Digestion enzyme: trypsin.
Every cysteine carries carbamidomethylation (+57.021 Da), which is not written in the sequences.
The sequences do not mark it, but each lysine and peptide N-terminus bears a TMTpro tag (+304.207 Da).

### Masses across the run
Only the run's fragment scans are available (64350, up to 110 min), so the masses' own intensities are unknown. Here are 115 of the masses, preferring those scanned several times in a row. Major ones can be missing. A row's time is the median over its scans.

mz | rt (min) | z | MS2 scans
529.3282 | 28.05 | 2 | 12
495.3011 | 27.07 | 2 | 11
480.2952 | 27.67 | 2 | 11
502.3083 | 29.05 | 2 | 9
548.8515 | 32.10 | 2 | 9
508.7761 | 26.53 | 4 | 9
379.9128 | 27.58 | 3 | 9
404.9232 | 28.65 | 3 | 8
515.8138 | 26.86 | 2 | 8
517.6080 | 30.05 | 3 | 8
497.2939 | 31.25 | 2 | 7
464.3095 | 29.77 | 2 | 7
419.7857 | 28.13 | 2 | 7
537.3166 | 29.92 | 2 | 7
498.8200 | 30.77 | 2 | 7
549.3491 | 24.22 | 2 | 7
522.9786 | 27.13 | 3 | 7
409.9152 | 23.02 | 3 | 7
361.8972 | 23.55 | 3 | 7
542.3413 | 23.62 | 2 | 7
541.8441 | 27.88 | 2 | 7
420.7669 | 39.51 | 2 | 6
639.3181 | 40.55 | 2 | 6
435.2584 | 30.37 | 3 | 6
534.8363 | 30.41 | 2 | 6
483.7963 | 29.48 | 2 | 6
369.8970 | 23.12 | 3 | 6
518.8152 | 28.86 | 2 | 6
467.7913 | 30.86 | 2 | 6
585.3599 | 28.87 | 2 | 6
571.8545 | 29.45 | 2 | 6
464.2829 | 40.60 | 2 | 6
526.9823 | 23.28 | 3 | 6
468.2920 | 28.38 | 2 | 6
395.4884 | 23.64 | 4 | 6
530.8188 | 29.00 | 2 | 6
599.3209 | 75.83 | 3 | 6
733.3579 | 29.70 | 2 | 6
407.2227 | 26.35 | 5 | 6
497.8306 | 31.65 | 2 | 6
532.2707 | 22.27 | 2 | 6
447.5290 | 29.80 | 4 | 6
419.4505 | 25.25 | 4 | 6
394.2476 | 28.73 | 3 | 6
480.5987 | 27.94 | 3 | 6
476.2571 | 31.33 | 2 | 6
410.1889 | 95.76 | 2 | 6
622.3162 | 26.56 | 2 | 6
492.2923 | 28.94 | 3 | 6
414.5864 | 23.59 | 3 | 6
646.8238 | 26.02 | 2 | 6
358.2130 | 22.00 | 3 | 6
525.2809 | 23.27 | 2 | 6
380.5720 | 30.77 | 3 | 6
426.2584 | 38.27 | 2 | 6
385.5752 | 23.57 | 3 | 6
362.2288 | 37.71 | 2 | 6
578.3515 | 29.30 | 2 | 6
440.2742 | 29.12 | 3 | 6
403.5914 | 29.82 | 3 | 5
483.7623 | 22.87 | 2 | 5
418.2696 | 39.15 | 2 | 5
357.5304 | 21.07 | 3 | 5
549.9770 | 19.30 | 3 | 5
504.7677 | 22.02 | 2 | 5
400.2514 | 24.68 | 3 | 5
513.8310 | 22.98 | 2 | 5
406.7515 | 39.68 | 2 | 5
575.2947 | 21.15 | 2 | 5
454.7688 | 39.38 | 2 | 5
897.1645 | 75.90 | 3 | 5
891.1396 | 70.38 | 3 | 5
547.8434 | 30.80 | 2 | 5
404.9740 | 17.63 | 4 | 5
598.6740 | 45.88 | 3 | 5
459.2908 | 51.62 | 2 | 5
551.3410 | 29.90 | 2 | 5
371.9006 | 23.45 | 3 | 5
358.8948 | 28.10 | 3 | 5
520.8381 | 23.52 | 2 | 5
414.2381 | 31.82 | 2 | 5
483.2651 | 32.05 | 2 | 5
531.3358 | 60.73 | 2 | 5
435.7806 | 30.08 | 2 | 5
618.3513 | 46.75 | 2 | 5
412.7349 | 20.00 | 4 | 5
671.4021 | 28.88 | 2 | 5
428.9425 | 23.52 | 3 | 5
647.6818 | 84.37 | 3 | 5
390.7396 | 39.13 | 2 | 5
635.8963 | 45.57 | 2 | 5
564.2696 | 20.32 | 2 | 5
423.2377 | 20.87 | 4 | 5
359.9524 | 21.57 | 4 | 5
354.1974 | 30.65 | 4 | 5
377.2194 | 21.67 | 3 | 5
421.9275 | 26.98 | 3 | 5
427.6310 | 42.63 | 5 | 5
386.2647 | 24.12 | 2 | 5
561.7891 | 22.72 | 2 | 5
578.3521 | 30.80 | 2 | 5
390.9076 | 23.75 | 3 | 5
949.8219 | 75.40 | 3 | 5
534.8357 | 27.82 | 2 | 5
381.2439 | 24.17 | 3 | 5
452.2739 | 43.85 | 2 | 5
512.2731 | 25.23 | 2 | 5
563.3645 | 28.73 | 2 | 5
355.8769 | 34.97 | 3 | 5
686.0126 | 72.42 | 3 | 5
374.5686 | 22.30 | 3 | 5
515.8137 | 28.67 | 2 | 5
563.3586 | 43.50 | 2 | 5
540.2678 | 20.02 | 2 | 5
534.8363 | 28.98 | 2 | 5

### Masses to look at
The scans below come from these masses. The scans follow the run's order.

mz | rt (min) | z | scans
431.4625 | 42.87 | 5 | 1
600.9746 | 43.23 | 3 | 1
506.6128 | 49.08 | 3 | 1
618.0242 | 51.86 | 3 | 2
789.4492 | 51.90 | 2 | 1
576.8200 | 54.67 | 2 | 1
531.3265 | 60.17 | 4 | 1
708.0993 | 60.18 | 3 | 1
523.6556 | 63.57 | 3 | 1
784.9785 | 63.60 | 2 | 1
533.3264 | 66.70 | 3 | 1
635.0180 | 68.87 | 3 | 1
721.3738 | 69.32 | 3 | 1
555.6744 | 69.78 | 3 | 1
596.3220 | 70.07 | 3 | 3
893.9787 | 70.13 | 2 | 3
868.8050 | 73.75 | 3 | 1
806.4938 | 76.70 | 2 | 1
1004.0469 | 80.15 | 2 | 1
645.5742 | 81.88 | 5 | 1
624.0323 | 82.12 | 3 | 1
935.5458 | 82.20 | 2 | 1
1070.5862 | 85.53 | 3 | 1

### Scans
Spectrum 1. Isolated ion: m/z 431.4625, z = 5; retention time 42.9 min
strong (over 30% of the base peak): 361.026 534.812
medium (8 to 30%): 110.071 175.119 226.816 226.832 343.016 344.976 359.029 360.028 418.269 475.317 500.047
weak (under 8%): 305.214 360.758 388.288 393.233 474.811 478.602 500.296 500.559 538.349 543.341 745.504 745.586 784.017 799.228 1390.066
Best hit: KSEDHIDLKR
Assignment confidence: confident
Lower-ranked matches: none
Peak annotations:
b4^2+: 534.812
imm H: 110.071
y4^2+: 418.269
y1: 175.119
y5^2+ isotope: 475.317
b7^3+: 478.602
y5^2+: 474.811
whole tag: 305.214
y6^2+: 543.341
y3^2+: 360.758

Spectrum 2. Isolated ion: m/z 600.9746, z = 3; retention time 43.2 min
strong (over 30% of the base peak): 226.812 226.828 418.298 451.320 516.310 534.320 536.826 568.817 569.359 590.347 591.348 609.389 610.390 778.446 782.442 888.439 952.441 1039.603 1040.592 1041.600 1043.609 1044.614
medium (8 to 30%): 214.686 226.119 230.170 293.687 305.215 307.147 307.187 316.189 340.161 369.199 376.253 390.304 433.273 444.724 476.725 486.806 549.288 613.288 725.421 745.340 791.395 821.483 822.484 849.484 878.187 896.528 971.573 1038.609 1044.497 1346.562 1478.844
Best hit: AGTPFAPGANPM[+15.9949]HGR
Assignment confidence: confident
Lower-ranked matches: none
Peak annotations:
b3: 534.320
y9-CH4SO: 888.439
b3-H2O: 516.310
b5: 778.446
y9: 952.441
whole tag: 305.215
y5-CH4SO: 549.288
y9^2+: 476.725
y5: 613.288
b2: 433.273
y9-CH4SO^2+: 444.724
b6: 849.484
b1: 376.253
y8-CH4SO: 791.395
y3: 369.199
a6: 821.483
y5^2+: 307.147

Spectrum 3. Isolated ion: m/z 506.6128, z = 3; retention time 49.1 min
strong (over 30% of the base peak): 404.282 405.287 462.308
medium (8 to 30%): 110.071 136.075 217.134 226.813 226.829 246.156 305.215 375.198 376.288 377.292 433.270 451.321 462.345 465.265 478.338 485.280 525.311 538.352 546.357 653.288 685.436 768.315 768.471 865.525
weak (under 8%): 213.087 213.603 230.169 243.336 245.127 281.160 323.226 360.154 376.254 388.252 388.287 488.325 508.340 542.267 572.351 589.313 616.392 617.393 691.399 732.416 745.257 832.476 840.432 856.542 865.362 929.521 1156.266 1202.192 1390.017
Best hit: M[+15.9949]HPM[+15.9949]LNIAVR
Assignment confidence: fairly confident
Lower-ranked matches: none
Peak annotations:
y8-CH4SO: 865.525
whole tag: 305.215
y8^2+: 465.265
y7-CH4SO: 768.471
y6: 685.436
precursor-CH4SO^3+: 485.280
imm H: 110.071
b2-CH4SO: 525.311
y5: 572.351
b2: 589.313
y8: 929.521
y7: 832.476

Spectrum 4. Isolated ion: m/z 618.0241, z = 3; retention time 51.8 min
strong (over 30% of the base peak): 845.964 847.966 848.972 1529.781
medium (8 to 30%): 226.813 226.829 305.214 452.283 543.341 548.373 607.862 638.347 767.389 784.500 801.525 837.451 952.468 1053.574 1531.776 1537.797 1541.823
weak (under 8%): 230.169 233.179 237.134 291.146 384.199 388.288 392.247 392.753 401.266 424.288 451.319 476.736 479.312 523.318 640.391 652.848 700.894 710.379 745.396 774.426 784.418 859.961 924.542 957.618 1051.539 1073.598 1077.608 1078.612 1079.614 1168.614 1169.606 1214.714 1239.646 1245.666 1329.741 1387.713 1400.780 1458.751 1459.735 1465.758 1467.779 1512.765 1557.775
Best hit: FADEQGVPRPK
Assignment confidence: confident
Lower-ranked matches: none
Peak annotations:
b3: 638.347
y8^2+: 607.862
y2: 548.373
y4-NH3: 784.500
b6: 952.468
y4: 801.525
y7^2+: 543.341
b1: 452.283
whole tag: 305.214
b4: 767.389
b7: 1051.539
y10: 1400.780
y6: 957.618
y10^2+: 700.894
y1: 451.319
y9: 1329.741
b2: 523.318
y4^2+: 401.266
b9^2+: 652.848
y8: 1214.714
y4-NH3^2+: 392.753
a1: 424.288
y6^2+: 479.312

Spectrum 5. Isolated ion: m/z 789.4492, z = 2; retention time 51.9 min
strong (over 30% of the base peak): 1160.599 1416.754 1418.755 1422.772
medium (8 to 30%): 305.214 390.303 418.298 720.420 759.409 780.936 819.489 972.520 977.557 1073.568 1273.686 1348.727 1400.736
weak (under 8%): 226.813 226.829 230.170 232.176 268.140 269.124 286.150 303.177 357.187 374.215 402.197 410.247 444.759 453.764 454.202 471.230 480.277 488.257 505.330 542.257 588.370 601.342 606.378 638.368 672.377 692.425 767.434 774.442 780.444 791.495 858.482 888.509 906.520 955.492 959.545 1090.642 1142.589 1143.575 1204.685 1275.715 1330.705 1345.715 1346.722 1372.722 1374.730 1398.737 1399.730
Best hit: ISTNVSAINAQR
Assignment confidence: confident
Lower-ranked matches: none
Peak annotations:
y11: 1160.599
b1: 418.298
a1: 390.303
b4: 720.420
b7: 977.557
whole tag: 305.214
y7: 759.409
y10: 1073.568
b5: 819.489
precursor-NH3^2+: 780.936
y9: 972.520
precursor-H2O^2+: 780.444
b6: 906.520
b2: 505.330
b8: 1090.642
y4-NH3: 471.230
y8: 858.482
y6: 672.377
y2-NH3: 286.150
b7-H2O: 959.545
y4: 488.257
y3: 374.215
b3: 606.378
y2: 303.177
y9-NH3: 955.492
y3-NH3: 357.187
b9: 1204.685
b10: 1275.715
y5: 601.342
b6-H2O: 888.509
a5: 791.495
y11-H2O: 1142.589
y11-NH3: 1143.575
b3-H2O: 588.370
STNV internal: 402.197
a4: 692.425

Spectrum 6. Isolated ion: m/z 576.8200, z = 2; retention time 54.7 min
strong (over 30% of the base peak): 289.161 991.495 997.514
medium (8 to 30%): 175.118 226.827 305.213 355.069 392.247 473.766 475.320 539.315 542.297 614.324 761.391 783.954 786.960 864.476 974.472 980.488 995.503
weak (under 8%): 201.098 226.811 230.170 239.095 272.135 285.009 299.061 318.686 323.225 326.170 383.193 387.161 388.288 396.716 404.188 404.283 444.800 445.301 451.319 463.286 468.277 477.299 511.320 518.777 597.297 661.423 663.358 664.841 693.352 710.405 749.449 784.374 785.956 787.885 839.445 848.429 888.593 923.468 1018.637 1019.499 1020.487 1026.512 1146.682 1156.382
Best hit: SFPLDGGR
Assignment confidence: fairly confident
Lower-ranked matches: none
Peak annotations:
y3: 289.161
b2: 539.315
b5: 864.476
y1: 175.118
b1: 392.247
y6: 614.324
whole tag: 305.213
y7: 761.391
y6-NH3: 597.297
a2: 511.320
PLD internal: 326.170
y3-NH3: 272.135
b4: 749.449
y4-NH3: 387.161
y4: 404.188
PLDG internal: 383.193
Likely also present: YIEEPIKAR, charge 3, m/z 576.35; its peaks: b3 710.405, b4 839.445, y5 888.593, y7 1146.682

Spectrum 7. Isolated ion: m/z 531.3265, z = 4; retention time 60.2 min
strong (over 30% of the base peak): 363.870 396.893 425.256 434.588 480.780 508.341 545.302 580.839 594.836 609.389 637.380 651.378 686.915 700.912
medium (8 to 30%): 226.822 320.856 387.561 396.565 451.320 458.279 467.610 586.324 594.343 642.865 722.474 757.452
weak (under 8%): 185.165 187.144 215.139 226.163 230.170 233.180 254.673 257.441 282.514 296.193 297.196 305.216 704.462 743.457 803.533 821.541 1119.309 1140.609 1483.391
Best hit: IRRDDEVIVLTGK
Assignment confidence: confident
Lower-ranked matches: none
Peak annotations:
b8^2+: 651.378
y2: 508.341
b7^2+: 594.836
y3: 609.389
b6^2+: 545.302
b6^3+: 363.870
b7^3+: 396.893
b9^2+: 700.912
b8^3+: 434.588
b5^2+: 480.780
b5^3+: 320.856
y1: 451.320
b9^3+: 467.610
b8-NH3^2+: 642.865
b7-NH3^2+: 586.324
y4: 722.474
b10^2+: 757.452
whole tag: 305.216
y4-H2O: 704.462
LT-CO internal: 187.144
y1^2+: 226.163
y5-H2O: 803.533
y2^2+: 254.673
LT internal: 215.139
y5: 821.541
y3-H2O^2+: 296.193
b4^3+: 282.514

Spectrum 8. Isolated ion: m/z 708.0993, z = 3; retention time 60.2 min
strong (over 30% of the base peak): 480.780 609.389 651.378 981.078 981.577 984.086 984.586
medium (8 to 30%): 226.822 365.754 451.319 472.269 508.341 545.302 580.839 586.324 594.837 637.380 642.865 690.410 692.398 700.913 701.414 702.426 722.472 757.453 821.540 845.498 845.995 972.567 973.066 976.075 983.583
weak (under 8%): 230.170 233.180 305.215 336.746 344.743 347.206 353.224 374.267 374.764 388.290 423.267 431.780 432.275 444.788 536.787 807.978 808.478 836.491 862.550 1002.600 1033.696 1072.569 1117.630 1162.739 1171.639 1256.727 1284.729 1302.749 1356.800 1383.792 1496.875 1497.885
Same neutral mass as scan 7, in a different charge state and at about the same time. The peaks in common include scan 7's b8^2+, b9^2+, b10^2+, y1, y2, y3, y4 and y5.
Best hit: IRRDDEVIVLTGK
Assignment confidence: confident
Lower-ranked matches: none
Peak annotations:
b5^2+: 480.780
y3: 609.389
b8^2+: 651.378
y4: 722.472
b9^2+ isotope: 701.414
y2: 508.341
b9^2+: 700.913
b6^2+: 545.302
b7^2+: 594.837
precursor-NH3^3+: 702.426
b8-NH3^2+: 642.865
b10^2+: 757.453
y5: 821.540
b9-NH3^2+: 692.398
b5-NH3^2+: 472.269
y1: 451.319
b7-NH3^2+: 586.324
b3^2+: 365.754
b6-NH3^2+: 536.787
b4^2+: 423.267
whole tag: 305.215
y8: 1162.739
b11^2+ isotope: 808.478
b11^2+: 807.978
b12^2+: 836.491
b8-NH3: 1284.729
b7-NH3: 1171.639
y4-NH3^2+: 353.224
b6-NH3: 1072.569
b9-NH3: 1383.792
b10-NH3 isotope: 1497.885
b10-NH3: 1496.875
y7: 1033.696

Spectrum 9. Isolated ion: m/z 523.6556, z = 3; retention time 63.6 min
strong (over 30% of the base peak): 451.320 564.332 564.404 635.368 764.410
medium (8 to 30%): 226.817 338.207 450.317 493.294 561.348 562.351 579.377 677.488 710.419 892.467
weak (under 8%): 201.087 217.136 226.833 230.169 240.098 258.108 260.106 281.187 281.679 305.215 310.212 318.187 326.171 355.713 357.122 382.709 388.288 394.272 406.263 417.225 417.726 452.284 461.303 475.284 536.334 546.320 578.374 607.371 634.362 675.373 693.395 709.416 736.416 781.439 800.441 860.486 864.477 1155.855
Best hit: TSAAEQLLK
Assignment confidence: confident
Lower-ranked matches: none
Peak annotations:
y1: 451.320
b4: 635.368
b3: 564.332
y2: 564.404
b5: 764.410
b6: 892.467
y3: 677.488
b2: 493.294
whole tag: 305.215
EQ-H2O internal: 240.098
AE internal: 201.087
a3: 536.334
b3-H2O: 546.320
a4: 607.371
b2-H2O: 475.284
a6: 864.477
b1: 406.263
a5: 736.416
EQ internal: 258.108

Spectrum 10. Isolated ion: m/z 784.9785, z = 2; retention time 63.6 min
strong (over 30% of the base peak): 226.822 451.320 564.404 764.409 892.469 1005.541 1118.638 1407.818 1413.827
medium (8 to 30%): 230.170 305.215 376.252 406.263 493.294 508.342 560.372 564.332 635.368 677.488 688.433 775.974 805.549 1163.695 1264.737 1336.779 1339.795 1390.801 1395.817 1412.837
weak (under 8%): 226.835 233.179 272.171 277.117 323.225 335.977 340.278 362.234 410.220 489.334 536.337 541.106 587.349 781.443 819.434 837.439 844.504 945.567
The same neutral mass as scan 9, in a different charge state and at about the same time. Shared peaks include scan 9's b2, b3, b4, b5, b6, y1, y2 and y3.
Best hit: TSAAEQLLK
Assignment confidence: confident
Lower-ranked matches: none
Peak annotations:
y1: 451.320
b6: 892.469
b5: 764.409
b8: 1118.638
y2: 564.404
b4: 635.368
y3: 677.488
b3: 564.332
y4: 805.549
b1: 406.263
y8: 1163.695
b2: 493.294
whole tag: 305.215
precursor-H2O^2+: 775.974
a3: 536.337

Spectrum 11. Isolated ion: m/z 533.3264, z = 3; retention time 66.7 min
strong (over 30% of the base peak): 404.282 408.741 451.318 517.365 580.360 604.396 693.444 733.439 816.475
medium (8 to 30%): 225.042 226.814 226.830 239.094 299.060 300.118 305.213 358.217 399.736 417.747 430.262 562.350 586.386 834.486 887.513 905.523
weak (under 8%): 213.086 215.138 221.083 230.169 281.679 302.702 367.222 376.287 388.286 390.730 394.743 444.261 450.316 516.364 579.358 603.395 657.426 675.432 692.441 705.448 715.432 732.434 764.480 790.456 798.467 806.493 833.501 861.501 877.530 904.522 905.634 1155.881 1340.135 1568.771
Best hit: VLSETALEK
Assignment confidence: confident
Lower-ranked matches: none
Peak annotations:
y2: 580.360
y1: 451.318
b2: 517.365
b4: 733.439
b1: 404.282
b3: 604.396
b5-H2O: 816.475
y3: 693.444
b5: 834.486
b6: 905.523
b3-H2O: 586.386
y2-H2O: 562.350
b6-H2O: 887.513
whole tag: 305.213
y4: 764.480
a4: 705.448
y2-H2O^2+: 281.679
a1: 376.287
b4-H2O: 715.432
a6: 877.530
a5: 806.493
y3-H2O: 675.432

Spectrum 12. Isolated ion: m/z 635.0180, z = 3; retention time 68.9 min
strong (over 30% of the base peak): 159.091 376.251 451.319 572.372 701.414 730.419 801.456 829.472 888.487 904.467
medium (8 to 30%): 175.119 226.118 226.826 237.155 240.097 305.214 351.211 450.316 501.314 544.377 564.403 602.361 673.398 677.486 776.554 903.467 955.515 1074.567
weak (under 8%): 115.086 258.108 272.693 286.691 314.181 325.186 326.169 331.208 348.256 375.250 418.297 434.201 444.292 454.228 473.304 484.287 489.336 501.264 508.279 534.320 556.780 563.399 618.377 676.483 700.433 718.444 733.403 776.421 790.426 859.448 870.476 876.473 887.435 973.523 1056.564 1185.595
Best hit: APVEQWSAGATGLGVR
Assignment confidence: confident
Lower-ranked matches: none
Peak annotations:
y10: 888.487
y8: 730.419
b5: 829.472
b3: 572.372
b1: 376.251
imm W: 159.091
y9: 801.456
b4: 701.414
y11: 1074.567
y6: 602.361
y7: 673.398
y5: 501.314
a3: 544.377
EQ-H2O internal: 240.097
y1: 175.119
whole tag: 305.214
y10-H2O: 870.476
y3: 331.208
b2: 473.304
EQ internal: 258.108
a1: 348.256
PVEQ internal: 454.228
y5-NH3: 484.287
y4: 444.292
y3-NH3: 314.181
PVE internal: 326.169
y11-H2O: 1056.564
y12-NH3: 1185.595
Likely also present: IAEDGNPQVLIK, charge 3, m/z 635.71; its peaks: y1 451.319, b2 489.336, y2 564.403, b3 618.377, y3 677.486, b4 733.403, y4 776.554, b5 790.426, b6 904.467

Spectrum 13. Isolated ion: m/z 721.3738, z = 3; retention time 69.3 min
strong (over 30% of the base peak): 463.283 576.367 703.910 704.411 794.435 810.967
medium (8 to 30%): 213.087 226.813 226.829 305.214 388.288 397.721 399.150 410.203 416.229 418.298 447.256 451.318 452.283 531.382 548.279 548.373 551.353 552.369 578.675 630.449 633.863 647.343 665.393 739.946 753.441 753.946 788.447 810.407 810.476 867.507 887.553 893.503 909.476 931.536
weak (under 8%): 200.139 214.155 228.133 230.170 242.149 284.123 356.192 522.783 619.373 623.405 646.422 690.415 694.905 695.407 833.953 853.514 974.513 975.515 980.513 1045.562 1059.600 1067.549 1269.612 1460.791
Best hit: FVNEVDSSAVYVNASTR
Assignment confidence: confident
Lower-ranked matches: none
Peak annotations:
b4: 794.435
y4-H2O: 416.229
y8: 909.476
whole tag: 305.214
y7: 810.407
b3: 665.393
b1: 452.283
b2: 551.353
y5: 548.279
y6: 647.343
b5: 893.503
y9: 980.513
y10: 1067.549
y12: 1269.612

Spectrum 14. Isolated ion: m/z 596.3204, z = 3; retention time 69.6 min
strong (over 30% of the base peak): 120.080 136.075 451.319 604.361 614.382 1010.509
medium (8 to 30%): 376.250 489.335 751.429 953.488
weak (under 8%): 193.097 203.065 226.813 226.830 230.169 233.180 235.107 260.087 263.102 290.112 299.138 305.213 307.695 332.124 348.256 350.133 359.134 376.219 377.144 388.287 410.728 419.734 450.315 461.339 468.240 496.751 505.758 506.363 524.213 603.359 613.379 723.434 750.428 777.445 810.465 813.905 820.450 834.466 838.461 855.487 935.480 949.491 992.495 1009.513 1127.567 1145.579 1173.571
Best hit: AIDFSDGYYK
Assignment confidence: confident
Lower-ranked matches: none
Peak annotations:
b3: 604.361
y2: 614.382
y1: 451.319
imm Y: 136.075
b7: 1010.509
imm F: 120.080
b4: 751.429
b1: 376.250
b2: 489.335
b6: 953.488
whole tag: 305.213
b5: 838.461
y4: 834.466
y2^2+: 307.695
y3: 777.445
a4: 723.434
DFS-H2O internal: 332.124
FS internal: 235.107
SDG internal: 260.087
a8: 1145.579
b5-H2O: 820.450
a1: 348.256
SD internal: 203.065
a2: 461.339
y5: 949.491
b8: 1173.571
DF internal: 263.102
b7-H2O: 992.495
DFS internal: 350.133
b6-H2O: 935.480
a5: 810.465

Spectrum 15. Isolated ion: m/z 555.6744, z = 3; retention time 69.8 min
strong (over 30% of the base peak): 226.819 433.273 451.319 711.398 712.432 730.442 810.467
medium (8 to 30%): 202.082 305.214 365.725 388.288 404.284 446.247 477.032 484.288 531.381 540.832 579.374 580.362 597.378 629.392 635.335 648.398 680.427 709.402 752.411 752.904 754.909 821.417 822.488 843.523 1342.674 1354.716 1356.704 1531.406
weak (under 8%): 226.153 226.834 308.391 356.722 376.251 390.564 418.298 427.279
Best hit: GAPVTLIEEK
Assignment confidence: confident
Lower-ranked matches: none
Peak annotations:
y1: 451.319
b5-H2O: 712.432
b2: 433.273
b5: 730.442
y3: 709.402
b6: 843.523
b4: 629.392
whole tag: 305.214
y2: 580.362
y4: 822.488

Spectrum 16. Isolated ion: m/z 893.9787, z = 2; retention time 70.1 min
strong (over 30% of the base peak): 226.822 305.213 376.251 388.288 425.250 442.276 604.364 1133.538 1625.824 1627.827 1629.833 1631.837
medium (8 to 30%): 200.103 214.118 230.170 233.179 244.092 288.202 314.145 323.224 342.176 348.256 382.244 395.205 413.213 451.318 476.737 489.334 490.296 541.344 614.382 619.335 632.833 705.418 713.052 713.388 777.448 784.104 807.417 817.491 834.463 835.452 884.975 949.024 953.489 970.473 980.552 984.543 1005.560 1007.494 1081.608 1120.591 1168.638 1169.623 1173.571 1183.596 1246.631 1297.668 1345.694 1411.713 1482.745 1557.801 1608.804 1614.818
The same neutral mass as scan 14, at another charge. Shared peaks include that scan's b2, b3, b6, b8, y1, y2, y3 and y4.
Best hit: AIDFSDGYYK
Assignment confidence: fairly confident
Lower-ranked matches: none
Peak annotations:
b1: 376.251
whole tag: 305.213
b3: 604.364
y9: 1411.713
y1: 451.318
b6: 953.489
precursor-H2O^2+: 884.975
y4: 834.463
a1: 348.256
y7: 1183.596
y2: 614.382
b2: 489.334
b8: 1173.571
y3: 777.448
Likely also present: ANESTYYIVPGIR, charge 2, m/z 893.98; its peaks: y2 288.202, y4 442.276, b2 490.296, y5 541.344, b3 619.335, b5 807.417, y7 817.491, b6 970.473, y8 980.552, y9 1081.608, b7 1133.538, y10 1168.638, b8 1246.631, y11 1297.668, b9 1345.694

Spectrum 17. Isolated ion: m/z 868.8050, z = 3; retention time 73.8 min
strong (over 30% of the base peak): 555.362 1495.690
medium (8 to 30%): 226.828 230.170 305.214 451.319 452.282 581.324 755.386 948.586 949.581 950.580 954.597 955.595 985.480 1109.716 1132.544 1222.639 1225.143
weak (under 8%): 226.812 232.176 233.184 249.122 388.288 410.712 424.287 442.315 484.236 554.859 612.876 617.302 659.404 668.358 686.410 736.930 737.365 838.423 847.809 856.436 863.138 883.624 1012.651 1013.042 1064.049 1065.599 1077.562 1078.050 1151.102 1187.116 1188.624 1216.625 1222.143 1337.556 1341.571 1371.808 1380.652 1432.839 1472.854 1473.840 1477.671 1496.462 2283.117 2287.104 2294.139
Best hit: FESSTEFTFDPEKK
Assignment confidence: confident
Lower-ranked matches: none
Peak annotations:
y4^2+: 555.362
b10: 1495.690
y4: 1109.716
b6: 985.480
y1: 451.319
b2: 581.324
b1: 452.282
whole tag: 305.214
b7: 1132.544
b4: 755.386
b5: 856.436
b3: 668.358
y5^2+: 612.876
y2: 883.624
precursor-NH3^3+: 863.138
y2^2+: 442.315
b5-H2O: 838.423
a1: 424.287
PEK internal: 659.404
y6: 1371.808
b10-H2O: 1477.671
y7^2+: 736.930
y6^2+: 686.410
b9: 1380.652
FT internal: 249.122
y7: 1472.854

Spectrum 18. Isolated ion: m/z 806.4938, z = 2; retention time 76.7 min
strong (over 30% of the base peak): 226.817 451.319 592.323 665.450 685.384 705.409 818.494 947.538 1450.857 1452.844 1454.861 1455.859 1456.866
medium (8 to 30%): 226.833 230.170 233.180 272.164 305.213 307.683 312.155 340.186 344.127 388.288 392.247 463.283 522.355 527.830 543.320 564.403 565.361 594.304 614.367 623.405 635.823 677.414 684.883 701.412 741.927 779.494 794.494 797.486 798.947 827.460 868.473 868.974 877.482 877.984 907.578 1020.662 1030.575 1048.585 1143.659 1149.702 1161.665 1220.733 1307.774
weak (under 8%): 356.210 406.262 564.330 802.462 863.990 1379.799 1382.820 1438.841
Best hit: SAELLETLK
Assignment confidence: confident
Lower-ranked matches: none
Peak annotations:
y1: 451.319
b4: 705.409
b3: 592.323
b5: 818.494
b6: 947.538
y3: 665.450
b7: 1048.585
y2: 564.403
y4: 794.494
b1: 392.247
y5: 907.578
whole tag: 305.213
b8-H2O: 1143.659
y6: 1020.662
precursor-H2O^2+: 797.486
b2: 463.283
b7-H2O: 1030.575
b8: 1161.665
y8: 1220.733
y7: 1149.702
a4: 677.414
a3: 564.330

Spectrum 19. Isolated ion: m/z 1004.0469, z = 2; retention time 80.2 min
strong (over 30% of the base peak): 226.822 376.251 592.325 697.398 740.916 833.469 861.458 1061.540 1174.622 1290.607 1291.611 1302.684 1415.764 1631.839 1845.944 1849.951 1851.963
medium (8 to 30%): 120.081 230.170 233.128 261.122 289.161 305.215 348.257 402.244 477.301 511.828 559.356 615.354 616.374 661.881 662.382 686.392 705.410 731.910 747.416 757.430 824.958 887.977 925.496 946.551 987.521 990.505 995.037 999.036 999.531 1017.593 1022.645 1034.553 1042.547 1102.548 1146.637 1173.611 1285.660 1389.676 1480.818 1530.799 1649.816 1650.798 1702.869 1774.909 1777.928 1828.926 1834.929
Best hit: ATDIQLAENMGITGLR
Assignment confidence: confident
Lower-ranked matches: none
Peak annotations:
y13: 1415.764
b3: 592.325
b1: 376.251
y8: 861.458
b5: 833.469
y15: 1631.839
y12: 1302.684
y11: 1174.622
y10: 1061.540
precursor-H2O^2+: 995.037
b6: 946.551
b4: 705.410
y14: 1530.799
y9: 990.505
whole tag: 305.215
b7: 1017.593
y7: 747.416
b14-NH3: 1702.869
y6: 616.374
b2: 477.301
y5: 559.356
b8: 1146.637
y12-NH3: 1285.660
a1: 348.257

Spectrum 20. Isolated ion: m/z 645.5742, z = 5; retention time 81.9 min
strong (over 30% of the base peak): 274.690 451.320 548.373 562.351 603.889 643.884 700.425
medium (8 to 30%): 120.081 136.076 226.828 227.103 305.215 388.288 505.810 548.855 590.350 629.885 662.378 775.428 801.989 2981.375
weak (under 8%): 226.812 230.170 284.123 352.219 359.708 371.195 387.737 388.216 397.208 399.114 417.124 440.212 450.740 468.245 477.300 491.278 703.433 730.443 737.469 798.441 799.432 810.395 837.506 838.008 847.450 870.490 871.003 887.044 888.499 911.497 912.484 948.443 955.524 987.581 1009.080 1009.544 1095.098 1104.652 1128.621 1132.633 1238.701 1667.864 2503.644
Best hit: ADVLAKPAVEAVEN[+0.9840]GDIQFVPK
Assignment confidence: fairly confident
Lower-ranked matches: none
Peak annotations:
y2: 548.373
b6^2+: 603.889
a3: 562.351
y1: 451.320
y2^2+: 274.690
b3: 590.350
whole tag: 305.215
b10^2+: 801.989
imm F: 120.081
b11^2+ isotope: 838.008
b11^2+: 837.506
PAVE internal: 397.208
b12^2+: 887.044
b9^2+: 737.469
b16^2+: 1095.098
EN[+0.9840]GD internal: 417.124
b2: 491.278
PAVEA internal: 468.245
b4: 703.433
AVEA internal: 371.195
b14^2+: 1009.080
y16^2+: 1009.544

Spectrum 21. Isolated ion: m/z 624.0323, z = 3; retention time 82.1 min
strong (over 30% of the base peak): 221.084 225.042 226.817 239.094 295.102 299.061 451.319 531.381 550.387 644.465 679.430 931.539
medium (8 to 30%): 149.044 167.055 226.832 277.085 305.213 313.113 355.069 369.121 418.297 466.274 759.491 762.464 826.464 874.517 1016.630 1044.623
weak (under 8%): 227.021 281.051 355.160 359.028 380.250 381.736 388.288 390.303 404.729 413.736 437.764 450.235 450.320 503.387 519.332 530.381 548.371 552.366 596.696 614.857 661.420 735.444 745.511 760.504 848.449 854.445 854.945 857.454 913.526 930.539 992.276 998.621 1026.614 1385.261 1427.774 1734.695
Best hit: ILLDDGLM[+15.9949]EVK
Assignment confidence: confident
Lower-ranked matches: none
Peak annotations:
y1: 451.319
b6: 931.539
y2: 550.387
b2: 531.381
b3: 644.465
y3: 679.430
b1: 418.297
b7: 1044.623
b5: 874.517
b4: 759.491
y4-CH4SO: 762.464
M[+15.9949]E internal: 277.085
y4: 826.464
a7: 1016.630
whole tag: 305.213
y3-H2O: 661.420
b7-H2O: 1026.614
a1: 390.303
y4-CH4SO^2+: 381.736
y4^2+: 413.736
y4-H2O^2+: 404.729
a2: 503.387
b6-H2O: 913.526

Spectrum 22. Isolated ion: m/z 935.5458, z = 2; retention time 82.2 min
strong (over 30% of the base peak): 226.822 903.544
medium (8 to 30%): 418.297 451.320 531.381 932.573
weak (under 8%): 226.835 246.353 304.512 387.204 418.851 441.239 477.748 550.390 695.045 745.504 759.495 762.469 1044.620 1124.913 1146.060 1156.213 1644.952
The same neutral mass as scan 21, in a different charge state and at about the same time. Recurring here: scan 21's b1, b2, b4, b7, y1 and y2.
Best hit: ILLDDGLM[+15.9949]EVK
Assignment confidence: confident
Lower-ranked matches: none
Peak annotations:
precursor-CH4SO^2+: 903.544
y1: 451.320
b1: 418.297
y6-CH4SO: 932.573
b2: 531.381
b4: 759.495
y4-CH4SO: 762.469
y2: 550.390
b7: 1044.620

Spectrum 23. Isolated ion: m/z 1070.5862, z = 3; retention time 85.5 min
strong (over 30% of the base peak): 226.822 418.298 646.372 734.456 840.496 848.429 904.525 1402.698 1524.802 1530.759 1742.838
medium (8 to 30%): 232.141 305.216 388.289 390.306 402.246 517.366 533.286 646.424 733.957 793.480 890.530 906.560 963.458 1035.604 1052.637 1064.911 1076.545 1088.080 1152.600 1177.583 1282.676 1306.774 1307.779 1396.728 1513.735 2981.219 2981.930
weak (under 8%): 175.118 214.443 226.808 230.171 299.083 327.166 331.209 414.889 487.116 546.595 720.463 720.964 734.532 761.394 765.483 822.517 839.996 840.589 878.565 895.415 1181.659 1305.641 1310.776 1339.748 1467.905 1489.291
Best hit: IVEFIEKPDQPQTLDSDIMAVGR
Assignment confidence: leaning
Lower-ranked matches: IVEFIEKPDQPQTLDSDLMAVGR, doubtful
I/L variants: identical fragment masses.
Peak annotations for the leading candidate:
b7^2+: 734.456
b9^2+: 840.496
y13: 1402.698
y16: 1742.838
y8: 848.429
b1: 418.298
y6: 646.372
b10^2+: 904.525
y14: 1530.759
b6: 1035.604
b4: 793.480
b5: 906.560
y14-NH3: 1513.735
b2: 517.366
y11: 1177.583
precursor-NH3^3+: 1064.911
y9: 963.458
y5: 533.286
whole tag: 305.216
a1: 390.306
y4: 402.246
y17^2+: 1088.080
y18^2+: 1152.600
y22^2+: 1396.728
y2: 232.141
y10: 1076.545
y1: 175.118
a4: 765.483
a5: 878.565
b7: 1467.905
y12: 1305.641
b15^2+: 1181.659
PQT internal: 327.166
y7: 761.394
y3: 331.209

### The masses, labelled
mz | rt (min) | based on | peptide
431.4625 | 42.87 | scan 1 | KSEDHIDLKR
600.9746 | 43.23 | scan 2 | AGTPFAPGANPM[+15.9949]HGR
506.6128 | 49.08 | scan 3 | M[+15.9949]HPM[+15.9949]LNIAVR
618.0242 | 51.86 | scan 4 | FADEQGVPRPK
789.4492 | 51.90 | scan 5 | ISTNVSAINAQR
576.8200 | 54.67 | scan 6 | SFPLDGGR
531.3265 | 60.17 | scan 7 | IRRDDEVIVLTGK
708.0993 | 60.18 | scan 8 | IRRDDEVIVLTGK
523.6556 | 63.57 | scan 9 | TSAAEQLLK
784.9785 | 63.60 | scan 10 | TSAAEQLLK
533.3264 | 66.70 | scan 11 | VLSETALEK
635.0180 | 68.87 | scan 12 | APVEQWSAGATGLGVR
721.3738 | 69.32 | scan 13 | FVNEVDSSAVYVNASTR
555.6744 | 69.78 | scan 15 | GAPVTLIEEK
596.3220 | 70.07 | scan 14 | AIDFSDGYYK
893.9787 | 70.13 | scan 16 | AIDFSDGYYK
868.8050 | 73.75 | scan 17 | FESSTEFTFDPEKK
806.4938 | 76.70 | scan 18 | SAELLETLK
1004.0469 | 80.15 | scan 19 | ATDIQLAENMGITGLR
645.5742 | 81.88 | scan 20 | ADVLAKPAVEAVEN[+0.9840]GDIQFVPK
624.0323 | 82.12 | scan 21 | ILLDDGLM[+15.9949]EVK
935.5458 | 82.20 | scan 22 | ILLDDGLM[+15.9949]EVK
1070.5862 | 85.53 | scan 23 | IVEFIEKPDQPQTLDSDIMAVGR (I or L uncertain)